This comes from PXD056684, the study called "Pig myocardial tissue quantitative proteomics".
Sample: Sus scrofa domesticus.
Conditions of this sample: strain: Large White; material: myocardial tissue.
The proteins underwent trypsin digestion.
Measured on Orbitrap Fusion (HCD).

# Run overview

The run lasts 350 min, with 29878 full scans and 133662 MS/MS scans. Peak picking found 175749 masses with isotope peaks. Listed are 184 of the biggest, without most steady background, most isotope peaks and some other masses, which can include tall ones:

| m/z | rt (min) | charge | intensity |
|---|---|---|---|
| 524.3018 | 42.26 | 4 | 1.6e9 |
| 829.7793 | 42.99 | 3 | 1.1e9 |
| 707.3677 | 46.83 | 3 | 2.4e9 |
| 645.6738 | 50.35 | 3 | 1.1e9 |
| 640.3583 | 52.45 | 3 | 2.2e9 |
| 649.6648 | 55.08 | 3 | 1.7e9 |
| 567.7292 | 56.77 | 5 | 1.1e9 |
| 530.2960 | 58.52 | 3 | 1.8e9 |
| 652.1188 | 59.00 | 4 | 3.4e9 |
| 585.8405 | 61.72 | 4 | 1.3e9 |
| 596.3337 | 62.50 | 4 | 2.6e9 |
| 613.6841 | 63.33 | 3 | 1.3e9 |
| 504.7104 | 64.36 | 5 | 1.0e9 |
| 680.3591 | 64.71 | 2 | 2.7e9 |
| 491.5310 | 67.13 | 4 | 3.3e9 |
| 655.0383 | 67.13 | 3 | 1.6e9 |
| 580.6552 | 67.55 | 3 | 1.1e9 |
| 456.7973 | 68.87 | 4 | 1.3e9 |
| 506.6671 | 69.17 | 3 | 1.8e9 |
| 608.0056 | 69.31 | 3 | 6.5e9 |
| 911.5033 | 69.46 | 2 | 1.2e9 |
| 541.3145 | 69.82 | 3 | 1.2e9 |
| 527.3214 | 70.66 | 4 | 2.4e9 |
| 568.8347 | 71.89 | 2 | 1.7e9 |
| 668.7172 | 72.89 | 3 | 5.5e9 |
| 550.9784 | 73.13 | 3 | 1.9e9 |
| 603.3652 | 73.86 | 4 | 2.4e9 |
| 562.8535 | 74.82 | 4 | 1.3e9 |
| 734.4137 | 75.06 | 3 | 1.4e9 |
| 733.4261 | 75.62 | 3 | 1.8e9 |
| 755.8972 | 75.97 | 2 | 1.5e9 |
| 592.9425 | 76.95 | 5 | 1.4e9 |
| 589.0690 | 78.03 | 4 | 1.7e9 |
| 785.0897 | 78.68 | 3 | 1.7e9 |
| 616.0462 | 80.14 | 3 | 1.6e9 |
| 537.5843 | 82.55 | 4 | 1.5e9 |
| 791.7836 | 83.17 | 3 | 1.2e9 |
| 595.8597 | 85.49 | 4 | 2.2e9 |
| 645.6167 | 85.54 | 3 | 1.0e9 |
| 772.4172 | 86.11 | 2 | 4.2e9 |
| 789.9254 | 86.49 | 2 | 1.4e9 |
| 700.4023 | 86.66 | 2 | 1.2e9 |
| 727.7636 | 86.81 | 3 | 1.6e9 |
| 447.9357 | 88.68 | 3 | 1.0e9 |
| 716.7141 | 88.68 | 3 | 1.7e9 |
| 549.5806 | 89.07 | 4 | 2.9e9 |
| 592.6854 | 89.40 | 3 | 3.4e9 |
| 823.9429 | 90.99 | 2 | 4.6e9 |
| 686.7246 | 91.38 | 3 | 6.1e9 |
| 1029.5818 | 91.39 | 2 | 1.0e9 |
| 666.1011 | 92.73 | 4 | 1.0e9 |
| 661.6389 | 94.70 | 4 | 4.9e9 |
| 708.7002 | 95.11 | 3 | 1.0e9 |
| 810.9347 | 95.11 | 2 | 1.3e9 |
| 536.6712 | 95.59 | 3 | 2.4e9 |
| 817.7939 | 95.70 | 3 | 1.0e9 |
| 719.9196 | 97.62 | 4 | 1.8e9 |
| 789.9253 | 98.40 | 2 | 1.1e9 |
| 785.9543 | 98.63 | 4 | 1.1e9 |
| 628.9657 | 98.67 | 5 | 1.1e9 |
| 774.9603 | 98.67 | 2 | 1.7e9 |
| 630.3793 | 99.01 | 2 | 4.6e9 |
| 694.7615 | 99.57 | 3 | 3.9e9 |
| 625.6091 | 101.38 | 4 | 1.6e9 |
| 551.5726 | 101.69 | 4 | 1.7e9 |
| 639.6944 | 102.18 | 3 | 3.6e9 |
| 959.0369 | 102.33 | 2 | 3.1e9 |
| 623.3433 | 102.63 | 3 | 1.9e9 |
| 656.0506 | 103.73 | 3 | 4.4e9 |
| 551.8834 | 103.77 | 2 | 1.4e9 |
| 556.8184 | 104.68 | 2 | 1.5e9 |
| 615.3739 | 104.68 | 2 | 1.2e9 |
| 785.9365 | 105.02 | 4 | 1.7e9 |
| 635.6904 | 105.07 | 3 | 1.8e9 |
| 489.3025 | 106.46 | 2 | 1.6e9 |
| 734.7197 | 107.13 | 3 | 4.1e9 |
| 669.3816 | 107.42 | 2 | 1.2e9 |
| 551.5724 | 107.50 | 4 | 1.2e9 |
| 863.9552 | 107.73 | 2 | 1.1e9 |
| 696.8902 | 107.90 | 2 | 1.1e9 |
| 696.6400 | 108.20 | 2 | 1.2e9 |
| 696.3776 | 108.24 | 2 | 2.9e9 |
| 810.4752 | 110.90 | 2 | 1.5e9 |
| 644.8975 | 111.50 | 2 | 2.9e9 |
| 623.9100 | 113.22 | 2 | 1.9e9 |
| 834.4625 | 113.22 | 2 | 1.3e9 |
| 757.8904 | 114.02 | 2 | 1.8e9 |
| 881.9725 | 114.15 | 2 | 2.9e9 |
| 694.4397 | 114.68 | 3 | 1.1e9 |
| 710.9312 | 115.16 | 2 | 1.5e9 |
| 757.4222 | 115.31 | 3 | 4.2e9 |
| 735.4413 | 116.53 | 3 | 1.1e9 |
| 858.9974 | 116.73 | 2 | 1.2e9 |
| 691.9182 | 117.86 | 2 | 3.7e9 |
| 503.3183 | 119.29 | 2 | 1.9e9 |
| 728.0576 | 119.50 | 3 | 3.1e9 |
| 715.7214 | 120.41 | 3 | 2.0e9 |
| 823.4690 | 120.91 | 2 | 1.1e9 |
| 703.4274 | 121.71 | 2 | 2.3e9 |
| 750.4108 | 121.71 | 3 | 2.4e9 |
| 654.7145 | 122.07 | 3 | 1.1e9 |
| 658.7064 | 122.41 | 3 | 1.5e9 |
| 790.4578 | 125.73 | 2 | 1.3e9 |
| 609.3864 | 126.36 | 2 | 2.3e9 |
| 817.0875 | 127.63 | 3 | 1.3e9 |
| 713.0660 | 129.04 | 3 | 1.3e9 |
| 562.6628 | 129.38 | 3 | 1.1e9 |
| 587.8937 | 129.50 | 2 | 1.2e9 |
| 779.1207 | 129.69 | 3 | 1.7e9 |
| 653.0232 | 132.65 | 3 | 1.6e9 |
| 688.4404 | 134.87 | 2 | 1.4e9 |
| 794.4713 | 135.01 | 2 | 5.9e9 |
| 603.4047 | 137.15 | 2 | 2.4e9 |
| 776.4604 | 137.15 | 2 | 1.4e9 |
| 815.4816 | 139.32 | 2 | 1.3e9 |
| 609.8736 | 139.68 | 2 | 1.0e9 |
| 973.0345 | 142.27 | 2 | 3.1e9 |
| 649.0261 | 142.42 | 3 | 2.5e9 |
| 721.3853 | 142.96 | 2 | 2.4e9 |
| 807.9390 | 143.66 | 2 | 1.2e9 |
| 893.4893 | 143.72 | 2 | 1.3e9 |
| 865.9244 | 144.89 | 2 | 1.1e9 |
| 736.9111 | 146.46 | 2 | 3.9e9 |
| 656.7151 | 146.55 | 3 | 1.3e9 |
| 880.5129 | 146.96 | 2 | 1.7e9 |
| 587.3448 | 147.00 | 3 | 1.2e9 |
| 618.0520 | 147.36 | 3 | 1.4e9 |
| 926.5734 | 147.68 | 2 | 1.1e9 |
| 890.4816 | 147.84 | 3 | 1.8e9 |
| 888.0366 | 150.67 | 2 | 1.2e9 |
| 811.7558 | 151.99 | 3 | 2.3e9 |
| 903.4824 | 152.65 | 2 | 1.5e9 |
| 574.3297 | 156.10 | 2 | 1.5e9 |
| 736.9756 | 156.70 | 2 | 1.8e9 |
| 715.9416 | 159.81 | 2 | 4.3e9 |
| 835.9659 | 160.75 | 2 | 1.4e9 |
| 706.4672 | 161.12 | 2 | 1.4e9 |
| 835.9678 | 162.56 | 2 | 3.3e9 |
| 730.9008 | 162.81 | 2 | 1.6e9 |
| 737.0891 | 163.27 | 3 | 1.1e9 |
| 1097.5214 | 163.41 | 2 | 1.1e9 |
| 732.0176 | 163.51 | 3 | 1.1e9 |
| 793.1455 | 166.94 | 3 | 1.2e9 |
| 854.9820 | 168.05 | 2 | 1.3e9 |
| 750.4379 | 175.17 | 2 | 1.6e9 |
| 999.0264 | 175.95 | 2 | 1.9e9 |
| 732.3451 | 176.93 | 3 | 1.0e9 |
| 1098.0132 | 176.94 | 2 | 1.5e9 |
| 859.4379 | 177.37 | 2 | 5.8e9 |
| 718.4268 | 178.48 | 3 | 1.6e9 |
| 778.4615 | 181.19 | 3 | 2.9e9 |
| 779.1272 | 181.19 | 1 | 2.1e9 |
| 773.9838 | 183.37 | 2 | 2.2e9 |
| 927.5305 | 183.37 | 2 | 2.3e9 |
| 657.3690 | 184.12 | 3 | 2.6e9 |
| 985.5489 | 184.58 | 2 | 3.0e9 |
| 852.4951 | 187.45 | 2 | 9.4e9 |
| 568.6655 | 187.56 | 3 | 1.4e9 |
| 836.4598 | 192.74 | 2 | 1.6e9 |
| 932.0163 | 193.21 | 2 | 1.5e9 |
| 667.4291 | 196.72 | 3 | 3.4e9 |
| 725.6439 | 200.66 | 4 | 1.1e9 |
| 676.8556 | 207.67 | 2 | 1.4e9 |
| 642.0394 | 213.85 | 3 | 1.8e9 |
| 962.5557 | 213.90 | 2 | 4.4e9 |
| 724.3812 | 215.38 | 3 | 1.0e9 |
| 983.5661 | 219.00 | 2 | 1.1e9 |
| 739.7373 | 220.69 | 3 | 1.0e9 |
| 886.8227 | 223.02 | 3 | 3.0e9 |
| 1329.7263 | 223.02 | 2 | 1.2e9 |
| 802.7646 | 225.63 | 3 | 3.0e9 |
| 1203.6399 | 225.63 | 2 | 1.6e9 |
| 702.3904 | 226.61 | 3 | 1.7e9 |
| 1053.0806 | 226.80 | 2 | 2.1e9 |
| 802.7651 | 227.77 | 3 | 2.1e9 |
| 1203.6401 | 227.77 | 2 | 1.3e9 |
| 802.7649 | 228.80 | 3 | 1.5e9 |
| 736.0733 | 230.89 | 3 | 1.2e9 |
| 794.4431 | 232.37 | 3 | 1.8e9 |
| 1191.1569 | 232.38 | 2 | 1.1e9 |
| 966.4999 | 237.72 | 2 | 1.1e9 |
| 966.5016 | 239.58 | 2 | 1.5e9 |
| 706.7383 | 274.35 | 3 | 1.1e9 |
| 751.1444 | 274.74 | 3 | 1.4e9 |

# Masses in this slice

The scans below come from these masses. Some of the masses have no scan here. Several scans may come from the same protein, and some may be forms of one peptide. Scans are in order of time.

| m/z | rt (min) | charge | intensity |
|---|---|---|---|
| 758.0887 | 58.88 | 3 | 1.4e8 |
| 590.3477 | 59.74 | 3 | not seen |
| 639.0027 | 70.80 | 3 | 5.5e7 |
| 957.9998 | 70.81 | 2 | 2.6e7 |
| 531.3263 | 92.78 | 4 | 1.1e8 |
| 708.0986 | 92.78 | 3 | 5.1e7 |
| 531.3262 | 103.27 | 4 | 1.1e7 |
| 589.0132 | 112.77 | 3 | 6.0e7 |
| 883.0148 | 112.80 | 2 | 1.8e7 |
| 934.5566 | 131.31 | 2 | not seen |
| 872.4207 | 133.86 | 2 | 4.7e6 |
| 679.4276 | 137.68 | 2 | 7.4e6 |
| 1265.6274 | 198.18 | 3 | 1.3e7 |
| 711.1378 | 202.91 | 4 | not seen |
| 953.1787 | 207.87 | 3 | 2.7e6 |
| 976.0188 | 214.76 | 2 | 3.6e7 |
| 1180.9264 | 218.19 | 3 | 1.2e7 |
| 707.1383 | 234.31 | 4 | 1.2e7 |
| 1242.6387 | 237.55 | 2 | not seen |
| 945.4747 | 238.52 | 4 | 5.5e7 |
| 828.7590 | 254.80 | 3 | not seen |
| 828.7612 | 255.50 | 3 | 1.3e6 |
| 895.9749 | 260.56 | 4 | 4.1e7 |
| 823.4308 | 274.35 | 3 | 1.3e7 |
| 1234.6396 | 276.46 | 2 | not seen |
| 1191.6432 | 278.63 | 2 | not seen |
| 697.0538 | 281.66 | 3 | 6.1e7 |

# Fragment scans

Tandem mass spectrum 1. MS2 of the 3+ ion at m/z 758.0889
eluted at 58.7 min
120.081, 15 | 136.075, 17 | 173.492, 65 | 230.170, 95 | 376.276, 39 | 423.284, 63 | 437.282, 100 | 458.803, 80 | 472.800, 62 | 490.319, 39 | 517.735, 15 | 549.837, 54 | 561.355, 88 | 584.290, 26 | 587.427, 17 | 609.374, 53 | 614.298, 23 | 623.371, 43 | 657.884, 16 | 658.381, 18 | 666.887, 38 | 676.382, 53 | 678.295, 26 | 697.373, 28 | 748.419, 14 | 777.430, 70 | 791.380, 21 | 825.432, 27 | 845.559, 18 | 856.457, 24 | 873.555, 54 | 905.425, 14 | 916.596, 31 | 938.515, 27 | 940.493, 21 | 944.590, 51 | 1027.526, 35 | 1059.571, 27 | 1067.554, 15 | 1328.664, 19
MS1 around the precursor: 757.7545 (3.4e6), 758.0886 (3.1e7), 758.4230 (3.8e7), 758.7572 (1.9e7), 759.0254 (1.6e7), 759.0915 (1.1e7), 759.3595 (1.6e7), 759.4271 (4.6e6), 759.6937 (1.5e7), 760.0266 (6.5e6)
Best candidate: (tmt)-K(tmt)TGQAPGFSYTDANK(tmt)
Posterior probability: 99%
Protein: Cytochrome c (CYCS, P62895)
What each peak is: 376.276 [y1+ +K(tmt)], 490.319 [y2+ +N], 561.355 [y3+ +A], 676.382 [y4+ +D], 777.430 [y5+ +T], 940.493 [y6+ +Y], 1027.526 [y7+ +S], 1328.664 [y10+ +PGF], 587.427 [b1+ +(tmt)-K(tmt)], 873.555 [b4+ +TGQ], 437.282 [b4++], 944.590 [b5+ +A], 472.800 [b5++], 549.837 [b7++ +PG], 623.371 [b8++ +F], 666.887 [b9++ +S], 748.419 [b10++ +Y], 856.457 [b12++ +TD], 657.884 [b9-H2O++], 845.559 [a4+], 916.596 [a5+], 120.081 [imm. F], 136.075 [imm. Y], 230.170 [tag ion], 658.381 [b9-H2O++ M+1]

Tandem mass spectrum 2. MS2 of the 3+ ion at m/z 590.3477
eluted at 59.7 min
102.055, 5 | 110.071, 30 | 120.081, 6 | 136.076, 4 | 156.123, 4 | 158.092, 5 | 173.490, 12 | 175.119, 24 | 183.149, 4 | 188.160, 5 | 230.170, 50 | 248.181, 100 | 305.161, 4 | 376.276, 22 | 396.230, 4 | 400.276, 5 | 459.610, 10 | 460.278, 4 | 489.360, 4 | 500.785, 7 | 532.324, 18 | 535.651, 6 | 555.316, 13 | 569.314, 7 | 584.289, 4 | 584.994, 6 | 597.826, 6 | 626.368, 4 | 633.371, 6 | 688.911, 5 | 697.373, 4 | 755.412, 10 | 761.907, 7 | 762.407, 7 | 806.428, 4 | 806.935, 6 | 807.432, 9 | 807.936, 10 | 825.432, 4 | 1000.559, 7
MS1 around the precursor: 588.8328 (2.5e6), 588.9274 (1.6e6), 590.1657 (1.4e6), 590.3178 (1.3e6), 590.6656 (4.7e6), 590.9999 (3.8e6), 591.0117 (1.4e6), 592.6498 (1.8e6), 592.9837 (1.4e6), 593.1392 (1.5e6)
Best candidate: no reliable match

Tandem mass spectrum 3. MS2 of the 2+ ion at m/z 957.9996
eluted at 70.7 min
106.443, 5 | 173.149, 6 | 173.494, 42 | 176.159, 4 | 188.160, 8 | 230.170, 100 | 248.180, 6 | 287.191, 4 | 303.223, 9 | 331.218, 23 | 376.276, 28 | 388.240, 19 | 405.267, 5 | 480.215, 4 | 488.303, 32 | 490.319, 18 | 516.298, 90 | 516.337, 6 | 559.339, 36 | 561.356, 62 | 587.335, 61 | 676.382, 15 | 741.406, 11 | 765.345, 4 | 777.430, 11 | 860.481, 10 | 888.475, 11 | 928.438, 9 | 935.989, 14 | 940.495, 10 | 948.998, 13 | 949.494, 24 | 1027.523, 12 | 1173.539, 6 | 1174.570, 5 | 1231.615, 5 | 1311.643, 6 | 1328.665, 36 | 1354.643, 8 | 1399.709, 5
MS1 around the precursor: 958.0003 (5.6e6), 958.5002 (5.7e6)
Compared with scan 1, this peptide measures about 357.26 Da lighter. The peaks in common include scan 1's y1+, y2+, y3+, y4+, y5+, y6+, y7+ and y10+. Moved by the same mass: scan 1's b4+ to 516.298 (b3+ here), b5+ to 587.335 (b4+ here).
Best candidate: (tmt)-TGQAPGFSYTDANK(tmt)
Posterior probability: 99%
Protein: Cytochrome c (CYCS, P62895)
What each peak is: 376.276 [y1+ +K(tmt)], 490.319 [y2+ +N], 561.356 [y3+ +A], 676.382 [y4+ +D], 777.430 [y5+ +T], 940.495 [y6+ +Y], 1027.523 [y7+ +S], 1231.615 [y9+ +GF], 1328.665 [y10+ +P], 1399.709 [y11+ +A], 331.218 [b1+ +(tmt)-T], 388.240 [b2+ +G], 516.298 [b3+ +Q], 587.335 [b4+ +A], 741.406 [b6+ +PG], 888.475 [b7+ +F], 1354.643 [b11+], 1311.643 [y10-NH3+], 303.223 [a1+], 488.303 [a3+], 559.339 [a4+], 860.481 [a7+], 948.998 [precursor-H2O++], 949.494 [precursor-NH3++], 230.170 [tag ion]

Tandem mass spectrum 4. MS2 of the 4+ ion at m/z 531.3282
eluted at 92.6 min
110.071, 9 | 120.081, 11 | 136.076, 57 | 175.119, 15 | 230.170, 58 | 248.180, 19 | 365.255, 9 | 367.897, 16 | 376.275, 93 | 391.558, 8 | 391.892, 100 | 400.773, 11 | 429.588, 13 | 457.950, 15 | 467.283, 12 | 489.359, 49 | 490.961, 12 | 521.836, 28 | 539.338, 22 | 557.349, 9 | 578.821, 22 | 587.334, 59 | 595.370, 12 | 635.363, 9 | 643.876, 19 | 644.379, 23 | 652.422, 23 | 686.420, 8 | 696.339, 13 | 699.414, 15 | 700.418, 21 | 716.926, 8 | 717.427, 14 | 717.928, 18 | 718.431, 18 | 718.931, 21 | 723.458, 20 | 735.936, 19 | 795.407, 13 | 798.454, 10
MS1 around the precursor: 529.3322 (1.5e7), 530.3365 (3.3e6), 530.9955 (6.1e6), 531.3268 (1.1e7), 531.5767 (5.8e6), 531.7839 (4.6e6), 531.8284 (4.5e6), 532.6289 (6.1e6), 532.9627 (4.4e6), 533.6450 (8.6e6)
Best candidate: (tmt)-K(tmt)GEREDLIAYLK(tmt)
Posterior probability: 95%
Protein: Cytochrome c (CYCS, P62895)
What each peak is: 376.275 [y1+ +K(tmt)], 489.359 [y2+ +L], 652.422 [y3+ +Y], 723.458 [y4+ +A], 587.334 [b6++], 391.892 [b6+++], 643.876 [b7++ +L], 429.588 [b7+++], 700.418 [b8++ +I], 467.283 [b8+++], 735.936 [b9++ +A], 490.961 [b9+++], 578.821 [b6-NH3++], 635.363 [b7-NH3++], 136.076 [imm. Y], 230.170 [tag ion], 644.379 [b7++ M+1]

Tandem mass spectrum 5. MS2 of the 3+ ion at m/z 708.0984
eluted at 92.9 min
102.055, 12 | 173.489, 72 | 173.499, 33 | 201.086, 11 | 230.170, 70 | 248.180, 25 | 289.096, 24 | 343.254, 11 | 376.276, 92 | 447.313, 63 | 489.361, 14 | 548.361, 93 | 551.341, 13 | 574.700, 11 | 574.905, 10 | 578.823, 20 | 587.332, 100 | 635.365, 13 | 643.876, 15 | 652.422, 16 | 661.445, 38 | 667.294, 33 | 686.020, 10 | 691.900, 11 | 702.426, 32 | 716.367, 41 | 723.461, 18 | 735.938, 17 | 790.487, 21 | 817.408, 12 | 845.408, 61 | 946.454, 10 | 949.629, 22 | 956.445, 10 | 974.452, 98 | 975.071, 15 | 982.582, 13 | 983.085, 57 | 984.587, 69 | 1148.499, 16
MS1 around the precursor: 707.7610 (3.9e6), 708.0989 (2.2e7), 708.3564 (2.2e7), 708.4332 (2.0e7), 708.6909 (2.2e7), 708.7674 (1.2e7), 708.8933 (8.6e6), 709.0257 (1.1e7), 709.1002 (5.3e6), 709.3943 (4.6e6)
Same neutral mass as scan 4, at another charge and at about the same time. Recurring here: scan 4's b6++, b7++, b9++, y1+, y2+, y3+ and y4+.
Best candidate: (tmt)-K(tmt)GEREDLIAYLK(tmt)
Posterior probability: 99%
Protein: Cytochrome c (CYCS, P62895)
What each peak is: 376.276 [y1+ +K(tmt)], 489.361 [y2+ +L], 652.422 [y3+ +Y], 723.461 [y4+ +A], 949.629 [y6+ +LI], 587.332 [b6++], 643.876 [b7++ +L], 735.938 [b9++ +IA], 578.823 [b6-NH3++], 635.365 [b7-NH3++], 691.900 [b8-NH3++], 702.426 [precursor-NH3+++], 102.055 [imm. E], 230.170 [tag ion]

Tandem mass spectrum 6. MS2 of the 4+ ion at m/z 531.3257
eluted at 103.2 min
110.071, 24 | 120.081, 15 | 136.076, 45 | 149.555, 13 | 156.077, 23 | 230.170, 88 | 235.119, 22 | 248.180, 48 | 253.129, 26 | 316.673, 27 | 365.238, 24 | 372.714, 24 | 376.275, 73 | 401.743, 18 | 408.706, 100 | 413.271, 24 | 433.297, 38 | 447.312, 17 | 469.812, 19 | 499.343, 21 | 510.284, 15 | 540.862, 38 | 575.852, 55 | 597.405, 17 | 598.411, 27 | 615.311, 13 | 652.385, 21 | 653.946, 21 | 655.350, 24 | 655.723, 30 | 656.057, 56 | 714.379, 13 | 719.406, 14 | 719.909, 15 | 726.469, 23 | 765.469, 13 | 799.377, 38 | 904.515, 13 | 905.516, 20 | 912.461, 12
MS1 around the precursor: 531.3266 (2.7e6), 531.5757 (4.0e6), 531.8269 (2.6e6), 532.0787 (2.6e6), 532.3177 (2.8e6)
Best candidate: (tmt)-GEREDLIAYLK(tmt)K(tmt)
Posterior probability: 90%
Protein: Cytochrome c (CYCS, P62895)
What each peak is: 376.275 [y1+ +K(tmt)], 540.862 [y5++], 597.405 [y6++ +I], 653.946 [y7++ +L], 408.706 [b5++], 799.377 [b5-NH3+], 912.461 [b6-NH3+], 136.076 [imm. Y], 230.170 [tag ion]

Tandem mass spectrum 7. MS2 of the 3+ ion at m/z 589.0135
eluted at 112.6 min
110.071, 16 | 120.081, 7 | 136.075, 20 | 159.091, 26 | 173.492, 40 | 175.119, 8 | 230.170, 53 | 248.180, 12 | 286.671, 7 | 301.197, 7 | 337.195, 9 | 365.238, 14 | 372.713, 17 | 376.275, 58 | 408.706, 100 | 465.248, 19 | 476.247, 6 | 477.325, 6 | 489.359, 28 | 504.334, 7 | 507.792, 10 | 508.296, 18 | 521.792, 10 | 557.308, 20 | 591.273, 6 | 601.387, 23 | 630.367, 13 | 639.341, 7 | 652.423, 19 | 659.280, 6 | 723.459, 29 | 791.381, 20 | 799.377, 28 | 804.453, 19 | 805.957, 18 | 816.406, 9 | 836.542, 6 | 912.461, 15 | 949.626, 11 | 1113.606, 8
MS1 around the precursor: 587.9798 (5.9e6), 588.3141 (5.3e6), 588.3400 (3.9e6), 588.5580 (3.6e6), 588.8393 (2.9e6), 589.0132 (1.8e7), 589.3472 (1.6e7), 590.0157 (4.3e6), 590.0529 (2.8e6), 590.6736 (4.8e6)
Compared with scan 5, this peptide measures about 357.25 Da lighter. Shared peaks include that scan's y1+, y2+, y3+, y4+ and y6+. Shifted by that mass, divided by the ion's charge: scan 5's b6++ to 408.706 (b5++ here), b7++ to 465.248 (b6++ here), b9++ to 557.308 (b8++ here).
Best candidate: (tmt)-GEREDLIAYLK(tmt)
Posterior probability: 99%
Protein: Cytochrome c (CYCS, P62895)
What each peak is: 376.275 [y1+ +K(tmt)], 489.359 [y2+ +L], 652.423 [y3+ +Y], 723.459 [y4+ +A], 836.542 [y5+ +I], 949.626 [y6+ +L], 286.671 [b3++ +(tmt)-GER], 816.406 [b5+ +ED], 408.706 [b5++], 465.248 [b6++ +L], 521.792 [b7++ +I], 1113.606 [b8+ +A], 557.308 [b8++], 799.377 [b5-NH3+], 912.461 [b6-NH3+], 136.075 [imm. Y], 230.170 [tag ion]

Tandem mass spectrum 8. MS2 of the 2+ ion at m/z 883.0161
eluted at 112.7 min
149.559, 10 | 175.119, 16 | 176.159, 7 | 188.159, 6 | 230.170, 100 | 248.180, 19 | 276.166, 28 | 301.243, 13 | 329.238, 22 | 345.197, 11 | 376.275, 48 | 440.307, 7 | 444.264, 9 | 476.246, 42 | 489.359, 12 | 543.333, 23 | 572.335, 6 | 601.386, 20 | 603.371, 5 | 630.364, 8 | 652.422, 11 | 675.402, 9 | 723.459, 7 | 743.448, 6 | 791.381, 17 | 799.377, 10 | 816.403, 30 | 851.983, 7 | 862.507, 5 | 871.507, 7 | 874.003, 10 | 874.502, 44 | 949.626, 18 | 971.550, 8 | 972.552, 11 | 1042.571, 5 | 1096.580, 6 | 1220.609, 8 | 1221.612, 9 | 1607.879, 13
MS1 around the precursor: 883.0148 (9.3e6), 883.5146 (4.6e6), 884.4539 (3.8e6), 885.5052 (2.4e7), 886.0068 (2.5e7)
Same neutral mass as scan 7, at another charge and at about the same time. The peaks in common include scan 7's b5+, y1+, y2+, y3+, y4+ and y6+.
Best candidate: (tmt)-GEREDLIAYLK(tmt)
Posterior probability: 99%
Protein: Cytochrome c (CYCS, P62895)
What each peak is: 376.275 [y1+ +K(tmt)], 489.359 [y2+ +L], 652.422 [y3+ +Y], 723.459 [y4+ +A], 949.626 [y6+ +LI], 675.402 [y9++ +RED], 572.335 [b3+ +(tmt)-GER], 816.403 [b5+ +ED], 1042.571 [b7+ +LI], 799.377 [b5-NH3+], 1096.580 [b8-NH3+], 874.003 [precursor-H2O++], 874.502 [precursor-NH3++], 230.170 [tag ion]
Likely interfering peptide: (tmt)-VVDSLQTSLDAETR/2 at m/z 881.97, with 175.119 [y1+], 276.166 [y2+], 476.246 [y4+], 543.333 [b3+], 630.364 [b4+], 743.448 [b5+], 871.507 [b6+], 972.552 [b7+], 1220.609 [y11+]

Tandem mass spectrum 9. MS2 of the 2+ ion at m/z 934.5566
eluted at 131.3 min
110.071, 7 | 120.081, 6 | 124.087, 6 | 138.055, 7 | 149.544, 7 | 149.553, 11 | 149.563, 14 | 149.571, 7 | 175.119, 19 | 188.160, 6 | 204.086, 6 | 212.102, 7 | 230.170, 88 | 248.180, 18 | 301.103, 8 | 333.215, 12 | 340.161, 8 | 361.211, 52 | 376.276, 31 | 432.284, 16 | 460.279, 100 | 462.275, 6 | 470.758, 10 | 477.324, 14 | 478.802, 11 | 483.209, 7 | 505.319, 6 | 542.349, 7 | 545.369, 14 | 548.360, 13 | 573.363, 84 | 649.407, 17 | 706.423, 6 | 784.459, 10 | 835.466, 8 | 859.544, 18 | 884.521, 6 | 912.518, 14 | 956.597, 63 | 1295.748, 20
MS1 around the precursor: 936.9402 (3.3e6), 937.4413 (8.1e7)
Best candidate: (tmt)-MVIPNQPPLTATK(tmt)
Posterior probability: 99%
Protein: Zyxin (LPP, I3LUY1)
What each peak is: 376.276 [y1+ +K(tmt)], 477.324 [y2+ +T], 548.360 [y3+ +A], 649.407 [y4+ +T], 859.544 [y6+ +PL], 956.597 [y7+ +P], 478.802 [y7++], 1295.748 [y10+ +PNQ], 361.211 [b1+ +(tmt)-M], 460.279 [b2+ +V], 573.363 [b3+ +I], 784.459 [b5+ +PN], 912.518 [b6+ +Q], 333.215 [a1+], 432.284 [a2+], 545.369 [a3+], 884.521 [a6+], 212.102 [int PN], 340.161 [int PNQ], 230.170 [tag ion]

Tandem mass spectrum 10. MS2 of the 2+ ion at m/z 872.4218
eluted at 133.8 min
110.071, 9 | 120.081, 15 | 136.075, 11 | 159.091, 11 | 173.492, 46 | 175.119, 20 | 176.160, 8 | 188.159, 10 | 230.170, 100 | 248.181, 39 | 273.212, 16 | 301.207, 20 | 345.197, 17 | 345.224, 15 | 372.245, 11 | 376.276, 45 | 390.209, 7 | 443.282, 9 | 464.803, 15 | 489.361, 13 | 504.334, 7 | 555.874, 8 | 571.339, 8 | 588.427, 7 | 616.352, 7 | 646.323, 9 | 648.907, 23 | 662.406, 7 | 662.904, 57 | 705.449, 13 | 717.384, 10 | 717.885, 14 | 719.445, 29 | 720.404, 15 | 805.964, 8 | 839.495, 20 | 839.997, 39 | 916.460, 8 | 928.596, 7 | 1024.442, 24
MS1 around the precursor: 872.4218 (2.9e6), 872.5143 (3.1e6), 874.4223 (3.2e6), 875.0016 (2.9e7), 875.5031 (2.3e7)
Best candidate: (tmt)-DQGSYEDFVEGLR
Posterior probability: 90%
Protein: Myosin light chain 1/3, skeletal muscle isoform (A0A4X1UWV2)
What each peak is: 175.119 [y1+ +R], 345.224 [y3+ +GL], 720.404 [y6+ +FVE], 345.197 [b1+ +(tmt)-D], 1024.442 [b7+], 120.081 [imm. F], 136.075 [imm. Y], 230.170 [tag ion]

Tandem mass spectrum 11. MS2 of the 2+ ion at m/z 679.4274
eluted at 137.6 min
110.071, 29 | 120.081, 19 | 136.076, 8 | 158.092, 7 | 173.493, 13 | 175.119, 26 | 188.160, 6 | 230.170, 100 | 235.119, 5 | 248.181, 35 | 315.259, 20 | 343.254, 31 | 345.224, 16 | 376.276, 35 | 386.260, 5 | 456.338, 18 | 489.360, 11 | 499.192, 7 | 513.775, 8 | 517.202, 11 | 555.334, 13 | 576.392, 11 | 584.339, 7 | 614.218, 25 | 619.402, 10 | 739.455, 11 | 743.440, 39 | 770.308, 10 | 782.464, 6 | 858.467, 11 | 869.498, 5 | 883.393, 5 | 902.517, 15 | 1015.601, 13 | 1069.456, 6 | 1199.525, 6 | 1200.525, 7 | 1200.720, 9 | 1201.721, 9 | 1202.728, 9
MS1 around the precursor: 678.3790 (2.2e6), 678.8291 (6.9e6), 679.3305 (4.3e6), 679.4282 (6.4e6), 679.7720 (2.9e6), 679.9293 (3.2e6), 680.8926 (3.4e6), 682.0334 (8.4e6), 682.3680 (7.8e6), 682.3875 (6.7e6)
Best candidate: (tmt)-IYIYSLK(tmt)
Posterior probability: 50%
Alternatives: (tmt)-IIYYSLK(tmt) (45%)
Protein: Leucine-rich repeat serine/threonine-protein kinase 1 (LRRK1, A0A0B8RTI1), if the peptide is right
What each peak is, assuming the first: 376.276 [y1+ +K(tmt)], 489.360 [y2+ +L], 576.392 [y3+ +S], 739.455 [y4+ +Y], 1015.601 [y6+ +YI], 343.254 [b1+ +(tmt)-I], 619.402 [b3+ +YI], 782.464 [b4+ +Y], 869.498 [b5+ +S], 315.259 [a1+], 136.076 [imm. Y], 230.170 [tag ion]

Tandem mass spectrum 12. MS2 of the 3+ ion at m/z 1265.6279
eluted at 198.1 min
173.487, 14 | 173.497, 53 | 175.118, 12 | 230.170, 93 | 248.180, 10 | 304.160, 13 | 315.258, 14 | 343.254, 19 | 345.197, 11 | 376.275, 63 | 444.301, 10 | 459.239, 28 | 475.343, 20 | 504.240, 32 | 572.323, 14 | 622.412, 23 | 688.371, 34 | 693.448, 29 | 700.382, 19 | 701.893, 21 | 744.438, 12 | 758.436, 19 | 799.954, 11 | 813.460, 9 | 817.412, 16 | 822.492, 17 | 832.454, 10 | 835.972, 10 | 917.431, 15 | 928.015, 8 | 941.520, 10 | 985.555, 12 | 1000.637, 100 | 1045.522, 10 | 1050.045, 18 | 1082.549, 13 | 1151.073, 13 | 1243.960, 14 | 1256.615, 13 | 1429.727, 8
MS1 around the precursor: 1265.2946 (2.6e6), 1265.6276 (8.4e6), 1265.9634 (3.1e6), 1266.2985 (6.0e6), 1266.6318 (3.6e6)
Best candidate: (tmt)-M(ox)K(tmt)EEEVEALMAGQEDSNGC(cam)INYEAFVK(tmt)
Posterior probability: 45%
Alternatives: (tmt)-MK(tmt)EEEVEALM(ox)AGQEDSNGC(cam)INYEAFVK(tmt) (45%)
Protein: Myosin light chain 1/3, skeletal muscle isoform (A0A4X1UWV2)
What each peak is, assuming the first: 376.275 [y1+ +K(tmt)], 475.343 [y2+ +V], 622.412 [y3+ +F], 693.448 [y4+ +A], 822.492 [y5+ +E], 985.555 [y6+ +Y], 1429.727 [y10+], 230.170 [tag ion]

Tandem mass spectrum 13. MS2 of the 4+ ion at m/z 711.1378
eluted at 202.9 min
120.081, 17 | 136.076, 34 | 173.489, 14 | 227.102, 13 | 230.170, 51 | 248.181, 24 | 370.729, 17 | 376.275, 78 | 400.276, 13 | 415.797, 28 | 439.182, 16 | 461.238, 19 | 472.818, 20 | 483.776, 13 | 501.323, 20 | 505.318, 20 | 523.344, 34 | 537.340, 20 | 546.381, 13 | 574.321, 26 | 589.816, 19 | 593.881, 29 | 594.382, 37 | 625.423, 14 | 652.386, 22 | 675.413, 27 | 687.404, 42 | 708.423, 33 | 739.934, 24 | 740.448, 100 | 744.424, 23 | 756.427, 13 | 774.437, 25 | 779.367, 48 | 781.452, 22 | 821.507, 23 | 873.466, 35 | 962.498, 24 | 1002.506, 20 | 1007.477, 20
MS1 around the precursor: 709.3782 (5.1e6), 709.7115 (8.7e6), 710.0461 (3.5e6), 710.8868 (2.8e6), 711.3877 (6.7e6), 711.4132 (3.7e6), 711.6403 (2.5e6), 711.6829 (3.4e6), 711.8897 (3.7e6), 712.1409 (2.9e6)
Best candidate: (tmt)-GITWGEETLM(ox)EYLENPK(tmt)K(tmt)
Posterior probability: 99%
Protein: Cytochrome c (CYCS, P62895)
What each peak is: 376.275 [y1+ +K(tmt)], 415.797 [y3++ +PK(tmt)], 472.818 [y4++ +N], 537.340 [y5++ +E], 593.881 [y6++ +L], 675.413 [y7++ +Y], 739.934 [y8++ +E], 400.276 [b2+ +(tmt)-GI], 501.323 [b3+ +T], 687.404 [b4+ +W], 744.424 [b5+ +G], 873.466 [b6+ +E], 1002.506 [b7+ +E], 136.076 [imm. Y], 230.170 [tag ion], 594.382 [y6++ M+1]

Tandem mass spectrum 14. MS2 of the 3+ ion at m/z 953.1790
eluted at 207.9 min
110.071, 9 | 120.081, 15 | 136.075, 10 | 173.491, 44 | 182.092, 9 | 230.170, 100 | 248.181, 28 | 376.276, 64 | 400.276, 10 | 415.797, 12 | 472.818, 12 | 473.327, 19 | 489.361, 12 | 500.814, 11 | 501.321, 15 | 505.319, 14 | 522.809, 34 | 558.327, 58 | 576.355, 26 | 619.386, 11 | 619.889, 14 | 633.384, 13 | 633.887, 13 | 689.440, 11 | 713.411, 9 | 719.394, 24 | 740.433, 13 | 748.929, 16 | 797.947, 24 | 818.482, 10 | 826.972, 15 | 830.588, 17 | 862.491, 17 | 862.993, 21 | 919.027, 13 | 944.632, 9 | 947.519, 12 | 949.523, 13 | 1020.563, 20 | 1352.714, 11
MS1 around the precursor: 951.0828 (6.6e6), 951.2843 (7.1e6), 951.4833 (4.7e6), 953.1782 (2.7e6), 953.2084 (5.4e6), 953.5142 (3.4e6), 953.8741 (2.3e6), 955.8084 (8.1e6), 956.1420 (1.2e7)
Best candidate: (tmt)-GITW(diox)GEETLMEYLENPK(tmt)K(tmt)
Posterior probability: 40%
Alternatives: something else (60%)
Protein: Cytochrome c (CYCS, P62895), if the peptide is right
What each peak is: 376.276 [y1+ +K(tmt)], 830.588 [y3+ +PK(tmt)], 415.797 [y3++], 944.632 [y4+ +N], 472.818 [y4++], 400.276 [b2+ +(tmt)-GI], 501.321 [b3+ +T], 719.394 [b4+ +W(diox)], 473.327 [a3+], 136.075 [imm. Y], 230.170 [tag ion]

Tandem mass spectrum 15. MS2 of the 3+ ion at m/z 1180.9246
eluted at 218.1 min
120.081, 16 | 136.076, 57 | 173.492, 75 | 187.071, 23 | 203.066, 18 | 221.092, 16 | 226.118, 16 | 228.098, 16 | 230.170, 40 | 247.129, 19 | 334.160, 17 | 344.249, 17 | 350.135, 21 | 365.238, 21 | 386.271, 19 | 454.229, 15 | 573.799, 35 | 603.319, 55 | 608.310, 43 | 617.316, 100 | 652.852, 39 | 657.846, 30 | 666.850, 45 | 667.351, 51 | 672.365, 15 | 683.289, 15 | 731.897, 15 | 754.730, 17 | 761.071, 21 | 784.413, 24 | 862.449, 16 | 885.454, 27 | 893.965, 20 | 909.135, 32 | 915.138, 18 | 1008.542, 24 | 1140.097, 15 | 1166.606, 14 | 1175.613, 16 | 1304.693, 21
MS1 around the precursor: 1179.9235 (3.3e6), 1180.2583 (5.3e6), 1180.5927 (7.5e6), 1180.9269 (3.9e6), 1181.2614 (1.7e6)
Best candidate: (tmt)-AMEVVNSGSEVWYSNGPGLLVIDC(cam)MALEIR isolated at M+2
Posterior probability: 55%
Alternatives: (tmt)-K(tmt)EDESQTEEPSPSPSPGARAASQPPNSSGR isolated at M+2 (15%); something else (30%)
Protein: Leucine-rich repeat serine/threonine-protein kinase 1 (LRRK1, A0A0B8RTI1), if the peptide is right
What each peak is, assuming the first: 666.850 [y11++], 657.846 [y11-H2O++], 136.076 [imm. Y], 230.170 [tag ion], 667.351 [y11++ M+1]

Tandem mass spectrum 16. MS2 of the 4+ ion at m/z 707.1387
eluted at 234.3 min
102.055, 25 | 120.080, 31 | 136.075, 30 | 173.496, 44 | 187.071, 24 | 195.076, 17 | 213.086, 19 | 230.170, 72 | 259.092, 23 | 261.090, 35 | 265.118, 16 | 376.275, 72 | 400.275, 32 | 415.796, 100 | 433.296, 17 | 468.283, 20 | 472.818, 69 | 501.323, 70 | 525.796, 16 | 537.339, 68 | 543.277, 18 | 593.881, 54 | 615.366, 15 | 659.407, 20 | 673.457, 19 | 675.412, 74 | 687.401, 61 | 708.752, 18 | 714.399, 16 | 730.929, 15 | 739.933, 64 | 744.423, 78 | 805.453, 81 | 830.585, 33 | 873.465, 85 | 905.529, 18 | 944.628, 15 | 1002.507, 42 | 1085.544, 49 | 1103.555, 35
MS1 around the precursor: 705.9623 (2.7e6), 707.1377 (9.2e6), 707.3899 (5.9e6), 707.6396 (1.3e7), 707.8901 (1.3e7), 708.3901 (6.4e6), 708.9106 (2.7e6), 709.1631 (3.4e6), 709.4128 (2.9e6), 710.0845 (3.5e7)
Compared with scan 13, the neutral mass is about 16.00 Da lighter. The peaks in common include that scan's b7+, y1+, y3++, y4++, y5++, y6++, y7++ and y8++.
Best candidate: (tmt)-GITWGEETLMEYLENPK(tmt)K(tmt)
Posterior probability: 99%
Protein: Cytochrome c (CYCS, P62895)
What each peak is: 376.275 [y1+ +K(tmt)], 830.585 [y3+ +PK(tmt)], 415.796 [y3++], 944.628 [y4+ +N], 472.818 [y4++], 537.339 [y5++ +E], 593.881 [y6++ +L], 675.412 [y7++ +Y], 739.933 [y8++ +E], 805.453 [y9++ +M], 400.275 [b2+ +(tmt)-GI], 501.323 [b3+ +T], 687.401 [b4+ +W], 744.423 [b5+ +G], 873.465 [b6+ +E], 1002.507 [b7+ +E], 1103.555 [b8+ +T], 730.929 [y8-H2O++], 1085.544 [b8-H2O+], 659.407 [a4+], 187.071 [int GE], 259.092 [int EE], 261.090 [int ME], 102.055 [imm. E], 136.075 [imm. Y], 230.170 [tag ion]

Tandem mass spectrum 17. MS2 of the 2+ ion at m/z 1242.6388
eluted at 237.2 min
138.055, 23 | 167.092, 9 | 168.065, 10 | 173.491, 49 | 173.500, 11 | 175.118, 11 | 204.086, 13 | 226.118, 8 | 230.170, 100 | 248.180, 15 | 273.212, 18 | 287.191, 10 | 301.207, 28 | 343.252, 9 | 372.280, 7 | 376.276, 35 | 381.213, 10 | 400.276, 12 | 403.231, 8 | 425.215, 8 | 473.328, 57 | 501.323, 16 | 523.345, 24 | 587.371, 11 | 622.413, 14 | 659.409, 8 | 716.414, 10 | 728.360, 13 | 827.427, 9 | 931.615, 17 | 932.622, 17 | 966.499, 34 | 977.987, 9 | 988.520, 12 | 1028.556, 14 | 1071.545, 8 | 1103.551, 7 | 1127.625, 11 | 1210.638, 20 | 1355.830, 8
Compared with scan 13, this peptide measures about 357.26 Da lighter. The peaks in common include that scan's b2+, b3+ and y1+.
Best candidate: (tmt)-GITWGEETLM(ox)EYLENPK(tmt)
Posterior probability: 99%
Protein: Cytochrome c (CYCS, P62895)
What each peak is: 376.276 [y1+ +K(tmt)], 473.328 [y2+ +P], 587.371 [y3+ +N], 716.414 [y4+ +E], 287.191 [b1+ +(tmt)-G], 400.276 [b2+ +I], 501.323 [b3+ +T], 1103.551 [b8+], 372.280 [a2+], 1210.638 [precursor-CH4SO++], 230.170 [tag ion]
Likely interfering peptide: (tmt)-APPSVFAEVPQAQPVLVFK(tmt)/2 at m/z 1241.73, with 523.345 [y2+], 622.413 [y3+], 931.615 [y6+], 1028.556 [b8+], 1127.625 [b9+], 1355.830 [y10+]

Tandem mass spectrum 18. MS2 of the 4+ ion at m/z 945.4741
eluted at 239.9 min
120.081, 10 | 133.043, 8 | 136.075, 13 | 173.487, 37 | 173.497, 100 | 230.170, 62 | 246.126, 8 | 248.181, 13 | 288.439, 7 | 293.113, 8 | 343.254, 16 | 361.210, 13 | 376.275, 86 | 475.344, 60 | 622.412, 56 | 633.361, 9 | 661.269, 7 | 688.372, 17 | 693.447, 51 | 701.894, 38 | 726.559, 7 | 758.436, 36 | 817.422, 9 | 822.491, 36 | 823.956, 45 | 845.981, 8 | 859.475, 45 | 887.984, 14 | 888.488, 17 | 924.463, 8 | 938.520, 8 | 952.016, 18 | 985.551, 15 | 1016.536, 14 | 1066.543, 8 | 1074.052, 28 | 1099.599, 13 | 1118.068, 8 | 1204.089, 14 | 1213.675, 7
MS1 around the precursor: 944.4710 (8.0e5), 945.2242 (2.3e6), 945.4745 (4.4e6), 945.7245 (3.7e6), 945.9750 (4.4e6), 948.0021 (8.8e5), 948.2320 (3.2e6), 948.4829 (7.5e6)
Best candidate: (tmt)-MK(tmt)EEEVEALMAGQEDSNGC(cam)INYEAFVK(tmt)
Posterior probability: 90%
Protein: Myosin light chain 1/3, skeletal muscle isoform (A0A4X1UWV2)
What each peak is: 376.275 [y1+ +K(tmt)], 475.344 [y2+ +V], 622.412 [y3+ +F], 693.447 [y4+ +A], 822.491 [y5+ +E], 985.551 [y6+ +Y], 1099.599 [y7+ +N], 361.210 [b1+ +(tmt)-M], 1204.089 [b18++], 120.081 [imm. F], 133.043 [imm. C(cam)], 136.075 [imm. Y], 230.170 [tag ion]

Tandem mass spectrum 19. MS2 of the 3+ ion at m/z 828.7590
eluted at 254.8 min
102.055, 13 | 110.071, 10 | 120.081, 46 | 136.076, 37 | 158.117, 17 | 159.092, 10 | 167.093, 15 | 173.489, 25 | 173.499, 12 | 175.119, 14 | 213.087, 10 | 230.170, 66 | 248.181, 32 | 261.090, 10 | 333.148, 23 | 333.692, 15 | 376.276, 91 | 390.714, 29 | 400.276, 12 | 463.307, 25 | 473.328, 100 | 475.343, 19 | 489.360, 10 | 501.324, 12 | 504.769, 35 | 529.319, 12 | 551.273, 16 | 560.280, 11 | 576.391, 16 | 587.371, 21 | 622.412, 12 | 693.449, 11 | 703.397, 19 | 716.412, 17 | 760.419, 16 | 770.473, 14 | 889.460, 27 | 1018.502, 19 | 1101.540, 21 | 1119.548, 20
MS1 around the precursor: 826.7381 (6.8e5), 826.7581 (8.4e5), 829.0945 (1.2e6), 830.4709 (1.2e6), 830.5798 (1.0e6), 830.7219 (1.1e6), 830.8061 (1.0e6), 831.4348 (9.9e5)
The same neutral mass as scan 17, in a different charge state, but 18 min later. A modification may sit on another residue here, which would move the fragments between the two sites. Shared peaks include that scan's b2+, b3+, y1+, y2+, y3+ and y4+.
Best candidate: (tmt)-GITW(ox)GEETLMEYLENPK(tmt)
Posterior probability: 90%
Protein: Cytochrome c (CYCS, P62895)
What each peak is: 376.276 [y1+ +K(tmt)], 473.328 [y2+ +P], 587.371 [y3+ +N], 716.412 [y4+ +E], 400.276 [b2+ +(tmt)-GI], 501.324 [b3+ +T], 703.397 [b4+ +W(ox)], 760.419 [b5+ +G], 889.460 [b6+ +E], 1018.502 [b7+ +E], 1119.548 [b8+ +T], 1101.540 [b8-H2O+], 261.090 [int ME], 102.055 [imm. E], 136.076 [imm. Y], 159.092 [imm. W], 230.170 [tag ion]

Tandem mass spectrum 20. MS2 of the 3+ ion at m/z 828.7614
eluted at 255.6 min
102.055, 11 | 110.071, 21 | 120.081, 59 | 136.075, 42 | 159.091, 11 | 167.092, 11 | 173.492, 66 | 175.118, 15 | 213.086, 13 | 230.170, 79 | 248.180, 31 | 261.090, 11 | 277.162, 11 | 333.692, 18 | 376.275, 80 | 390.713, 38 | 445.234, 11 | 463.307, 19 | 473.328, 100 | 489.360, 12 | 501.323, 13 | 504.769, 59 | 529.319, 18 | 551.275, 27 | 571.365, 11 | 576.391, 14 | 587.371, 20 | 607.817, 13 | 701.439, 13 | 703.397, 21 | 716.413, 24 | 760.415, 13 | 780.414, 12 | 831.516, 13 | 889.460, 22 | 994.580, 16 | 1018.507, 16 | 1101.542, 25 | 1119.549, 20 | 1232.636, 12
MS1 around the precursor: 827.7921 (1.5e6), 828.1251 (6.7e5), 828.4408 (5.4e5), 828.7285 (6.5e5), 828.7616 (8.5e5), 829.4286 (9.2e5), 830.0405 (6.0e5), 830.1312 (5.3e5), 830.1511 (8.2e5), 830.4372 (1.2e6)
Same neutral mass as scan 17, in a different charge state, but 18 min later. A modification may sit on another residue here, which would move the fragments between the two sites. The peaks in common include that scan's b3+, y1+, y2+, y3+ and y4+.
Best candidate: (tmt)-GITW(ox)GEETLMEYLENPK(tmt)
Posterior probability: 90%
Protein: Cytochrome c (CYCS, P62895)
What each peak is: 376.275 [y1+ +K(tmt)], 473.328 [y2+ +P], 587.371 [y3+ +N], 716.413 [y4+ +E], 501.323 [b3+ +(tmt)-GIT], 703.397 [b4+ +W(ox)], 760.415 [b5+ +G], 889.460 [b6+ +E], 1018.507 [b7+ +E], 1119.549 [b8+ +T], 1232.636 [b9+ +L], 1101.542 [b8-H2O+], 261.090 [int ME], 102.055 [imm. E], 136.075 [imm. Y], 159.091 [imm. W], 230.170 [tag ion]

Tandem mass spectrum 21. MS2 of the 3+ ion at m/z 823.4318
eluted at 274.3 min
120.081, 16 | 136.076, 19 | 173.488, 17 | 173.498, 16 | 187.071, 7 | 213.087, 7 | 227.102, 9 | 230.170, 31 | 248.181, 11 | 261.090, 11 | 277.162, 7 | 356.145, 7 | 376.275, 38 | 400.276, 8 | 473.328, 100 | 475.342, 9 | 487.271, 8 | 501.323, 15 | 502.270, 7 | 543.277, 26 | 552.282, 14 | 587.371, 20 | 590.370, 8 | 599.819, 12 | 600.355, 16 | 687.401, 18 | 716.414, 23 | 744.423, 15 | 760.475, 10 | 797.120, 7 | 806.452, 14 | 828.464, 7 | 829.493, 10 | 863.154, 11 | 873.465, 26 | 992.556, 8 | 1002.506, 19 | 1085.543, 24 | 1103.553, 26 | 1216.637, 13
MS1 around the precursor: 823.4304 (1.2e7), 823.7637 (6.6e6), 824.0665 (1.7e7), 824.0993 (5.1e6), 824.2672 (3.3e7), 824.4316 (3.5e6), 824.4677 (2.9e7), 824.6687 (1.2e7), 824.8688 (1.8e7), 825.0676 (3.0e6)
Against scan 19, the neutral mass is about 15.98 Da lighter. The peaks in common include scan 19's b2+, b3+, y1+, y2+, y3+ and y4+. Moved by the same mass: scan 19's b4+ to 687.401, b5+ to 744.423, b6+ to 873.465, b7+ to 1002.506, b8+ to 1103.553.
Best candidate: (tmt)-GITWGEETLMEYLENPK(tmt)
Posterior probability: 99%
Protein: Cytochrome c (CYCS, P62895)
What each peak is: 376.275 [y1+ +K(tmt)], 473.328 [y2+ +P], 587.371 [y3+ +N], 716.414 [y4+ +E], 829.493 [y5+ +L], 992.556 [y6+ +Y], 400.276 [b2+ +(tmt)-GI], 501.323 [b3+ +T], 687.401 [b4+ +W], 744.423 [b5+ +G], 873.465 [b6+ +E], 1002.506 [b7+ +E], 1103.553 [b8+ +T], 1216.637 [b9+ +L], 1085.543 [b8-H2O+], 187.071 [int GE], 261.090 [int ME], 136.076 [imm. Y], 230.170 [tag ion]
Likely interfering peptide: (tmt)-DAAIIDSTSSFTSLVLDNVNR/3 at m/z 823.10, with 487.271 [b3+], 502.270 [y4+], 600.355 [b4+], 828.464 [b6+]

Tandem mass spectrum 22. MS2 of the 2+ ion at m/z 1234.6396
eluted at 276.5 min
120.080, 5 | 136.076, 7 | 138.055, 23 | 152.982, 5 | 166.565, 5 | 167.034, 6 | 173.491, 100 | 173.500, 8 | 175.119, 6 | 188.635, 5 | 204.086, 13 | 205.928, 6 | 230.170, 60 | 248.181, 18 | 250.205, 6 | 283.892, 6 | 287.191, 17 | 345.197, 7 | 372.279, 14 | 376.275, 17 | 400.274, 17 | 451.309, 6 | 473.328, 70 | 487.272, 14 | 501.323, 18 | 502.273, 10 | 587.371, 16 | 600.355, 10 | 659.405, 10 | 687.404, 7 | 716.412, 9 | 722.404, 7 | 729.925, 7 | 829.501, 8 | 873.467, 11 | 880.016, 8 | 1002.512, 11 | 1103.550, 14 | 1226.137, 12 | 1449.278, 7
The same neutral mass as scan 21, at another charge, but 2 min later. The peaks in common include scan 21's b6+, b7+, b8+, y1+, y2+, y3+, y4+ and y5+.
Best candidate: (tmt)-GITWGEETLMEYLENPK(tmt)
Posterior probability: 99%
Protein: Cytochrome c (CYCS, P62895)
What each peak is: 376.275 [y1+ +K(tmt)], 473.328 [y2+ +P], 587.371 [y3+ +N], 716.412 [y4+ +E], 829.501 [y5+ +L], 287.191 [b1+ +(tmt)-G], 400.274 [b2+ +I], 501.323 [b3+ +T], 687.404 [b4+ +W], 873.467 [b6+ +GE], 1002.512 [b7+ +E], 1103.550 [b8+ +T], 372.279 [a2+], 659.405 [a4+], 1226.137 [precursor-NH3++], 136.076 [imm. Y], 230.170 [tag ion]

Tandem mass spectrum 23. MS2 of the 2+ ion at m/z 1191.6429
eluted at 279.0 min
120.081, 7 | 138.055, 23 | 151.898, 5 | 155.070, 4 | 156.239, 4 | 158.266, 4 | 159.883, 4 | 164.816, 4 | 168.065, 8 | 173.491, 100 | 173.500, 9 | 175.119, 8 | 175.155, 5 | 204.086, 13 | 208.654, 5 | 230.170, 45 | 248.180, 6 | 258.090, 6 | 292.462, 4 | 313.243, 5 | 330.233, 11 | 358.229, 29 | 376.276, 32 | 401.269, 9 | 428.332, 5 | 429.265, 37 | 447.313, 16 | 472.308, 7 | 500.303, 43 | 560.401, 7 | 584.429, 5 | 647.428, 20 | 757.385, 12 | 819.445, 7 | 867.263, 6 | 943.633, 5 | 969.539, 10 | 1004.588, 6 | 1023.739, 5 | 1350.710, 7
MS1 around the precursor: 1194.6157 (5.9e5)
Best candidate: (tmt)-QAAPC(cam)VLFFDELDSIAK(tmt)
Posterior probability: 99%
Protein: Transitional endoplasmic reticulum ATPase (VCP, P03974)
What each peak is: 376.276 [y1+ +K(tmt)], 447.313 [y2+ +A], 560.401 [y3+ +I], 647.428 [y4+ +S], 1004.588 [y7+ +ELD], 358.229 [b1+ +(tmt)-Q], 429.265 [b2+ +A], 500.303 [b3+ +A], 757.385 [b5+ +PC(cam)], 969.539 [b7+ +VL], 330.233 [a1+], 401.269 [a2+], 472.308 [a3+], 258.090 [int PC(cam)], 120.081 [imm. F], 230.170 [tag ion]

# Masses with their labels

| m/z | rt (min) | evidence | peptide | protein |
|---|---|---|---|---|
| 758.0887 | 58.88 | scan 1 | (tmt)-K(tmt)TGQAPGFSYTDANK(tmt) | CYCS |
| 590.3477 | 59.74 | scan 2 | not assigned | - |
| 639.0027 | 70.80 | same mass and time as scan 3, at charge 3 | (tmt)-TGQAPGFSYTDANK(tmt) | CYCS |
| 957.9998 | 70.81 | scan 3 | (tmt)-TGQAPGFSYTDANK(tmt) | CYCS |
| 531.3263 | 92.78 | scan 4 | (tmt)-K(tmt)GEREDLIAYLK(tmt) | CYCS |
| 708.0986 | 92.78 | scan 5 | (tmt)-K(tmt)GEREDLIAYLK(tmt) | CYCS |
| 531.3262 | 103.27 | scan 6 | (tmt)-GEREDLIAYLK(tmt)K(tmt) | CYCS |
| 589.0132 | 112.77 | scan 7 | (tmt)-GEREDLIAYLK(tmt) | CYCS |
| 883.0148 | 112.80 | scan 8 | (tmt)-GEREDLIAYLK(tmt) | CYCS |
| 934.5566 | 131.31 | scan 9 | (tmt)-MVIPNQPPLTATK(tmt) | LPP |
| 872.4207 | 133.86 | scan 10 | (tmt)-DQGSYEDFVEGLR | Myosin light chain 1/3, skeletal muscle isoform (A0A4X1UWV2) |
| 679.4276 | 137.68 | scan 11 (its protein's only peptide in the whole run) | (tmt)-IYIYSLK(tmt) (uncertain) | LRRK1, if the peptide is right (rests on one peptide) |
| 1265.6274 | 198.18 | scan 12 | (tmt)-M(ox)K(tmt)EEEVEALMAGQEDSNGC(cam)INYEAFVK(tmt) (site uncertain) | Myosin light chain 1/3, skeletal muscle isoform (A0A4X1UWV2) |
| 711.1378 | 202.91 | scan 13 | (tmt)-GITWGEETLM(ox)EYLENPK(tmt)K(tmt) | CYCS |
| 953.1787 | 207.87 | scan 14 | (tmt)-GITW(diox)GEETLMEYLENPK(tmt)K(tmt) (only a guess) | CYCS, if the peptide is right |
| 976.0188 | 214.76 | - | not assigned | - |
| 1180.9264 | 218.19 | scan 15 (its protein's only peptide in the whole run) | (tmt)-AMEVVNSGSEVWYSNGPGLLVIDC(cam)MALEIR isolated at M+2 (uncertain) | LRRK1, if the peptide is right (rests on one peptide) |
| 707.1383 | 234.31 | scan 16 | (tmt)-GITWGEETLMEYLENPK(tmt)K(tmt) | CYCS |
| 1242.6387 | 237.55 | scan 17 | (tmt)-GITWGEETLM(ox)EYLENPK(tmt) | CYCS |
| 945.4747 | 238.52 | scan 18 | (tmt)-MK(tmt)EEEVEALMAGQEDSNGC(cam)INYEAFVK(tmt) | Myosin light chain 1/3, skeletal muscle isoform (A0A4X1UWV2) |
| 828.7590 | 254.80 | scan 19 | (tmt)-GITW(ox)GEETLMEYLENPK(tmt) | CYCS |
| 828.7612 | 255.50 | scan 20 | (tmt)-GITW(ox)GEETLMEYLENPK(tmt) | CYCS |
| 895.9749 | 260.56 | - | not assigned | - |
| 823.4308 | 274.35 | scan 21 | (tmt)-GITWGEETLMEYLENPK(tmt) | CYCS |
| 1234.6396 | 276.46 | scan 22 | (tmt)-GITWGEETLMEYLENPK(tmt) | CYCS |
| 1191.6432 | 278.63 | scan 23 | (tmt)-QAAPC(cam)VLFFDELDSIAK(tmt) | VCP |
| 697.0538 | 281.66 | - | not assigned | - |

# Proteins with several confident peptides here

- Scans 1, 3, 4, 5, 6, 7, 8, 13, 16, 17, 19, 20, 21 and 22: 7 peptides of Cytochrome c (CYCS, P62895). These scans cover residues 40-54, 57-74 and 89-101 of its 105 residues. Scan 14 may belong here too.
- Scans 10, 12 and 18: 2 peptides of Myosin light chain 1/3, skeletal muscle isoform (A0A4X1UWV2). These scans cover residues 248-260 and 286-312 of its 317 residues.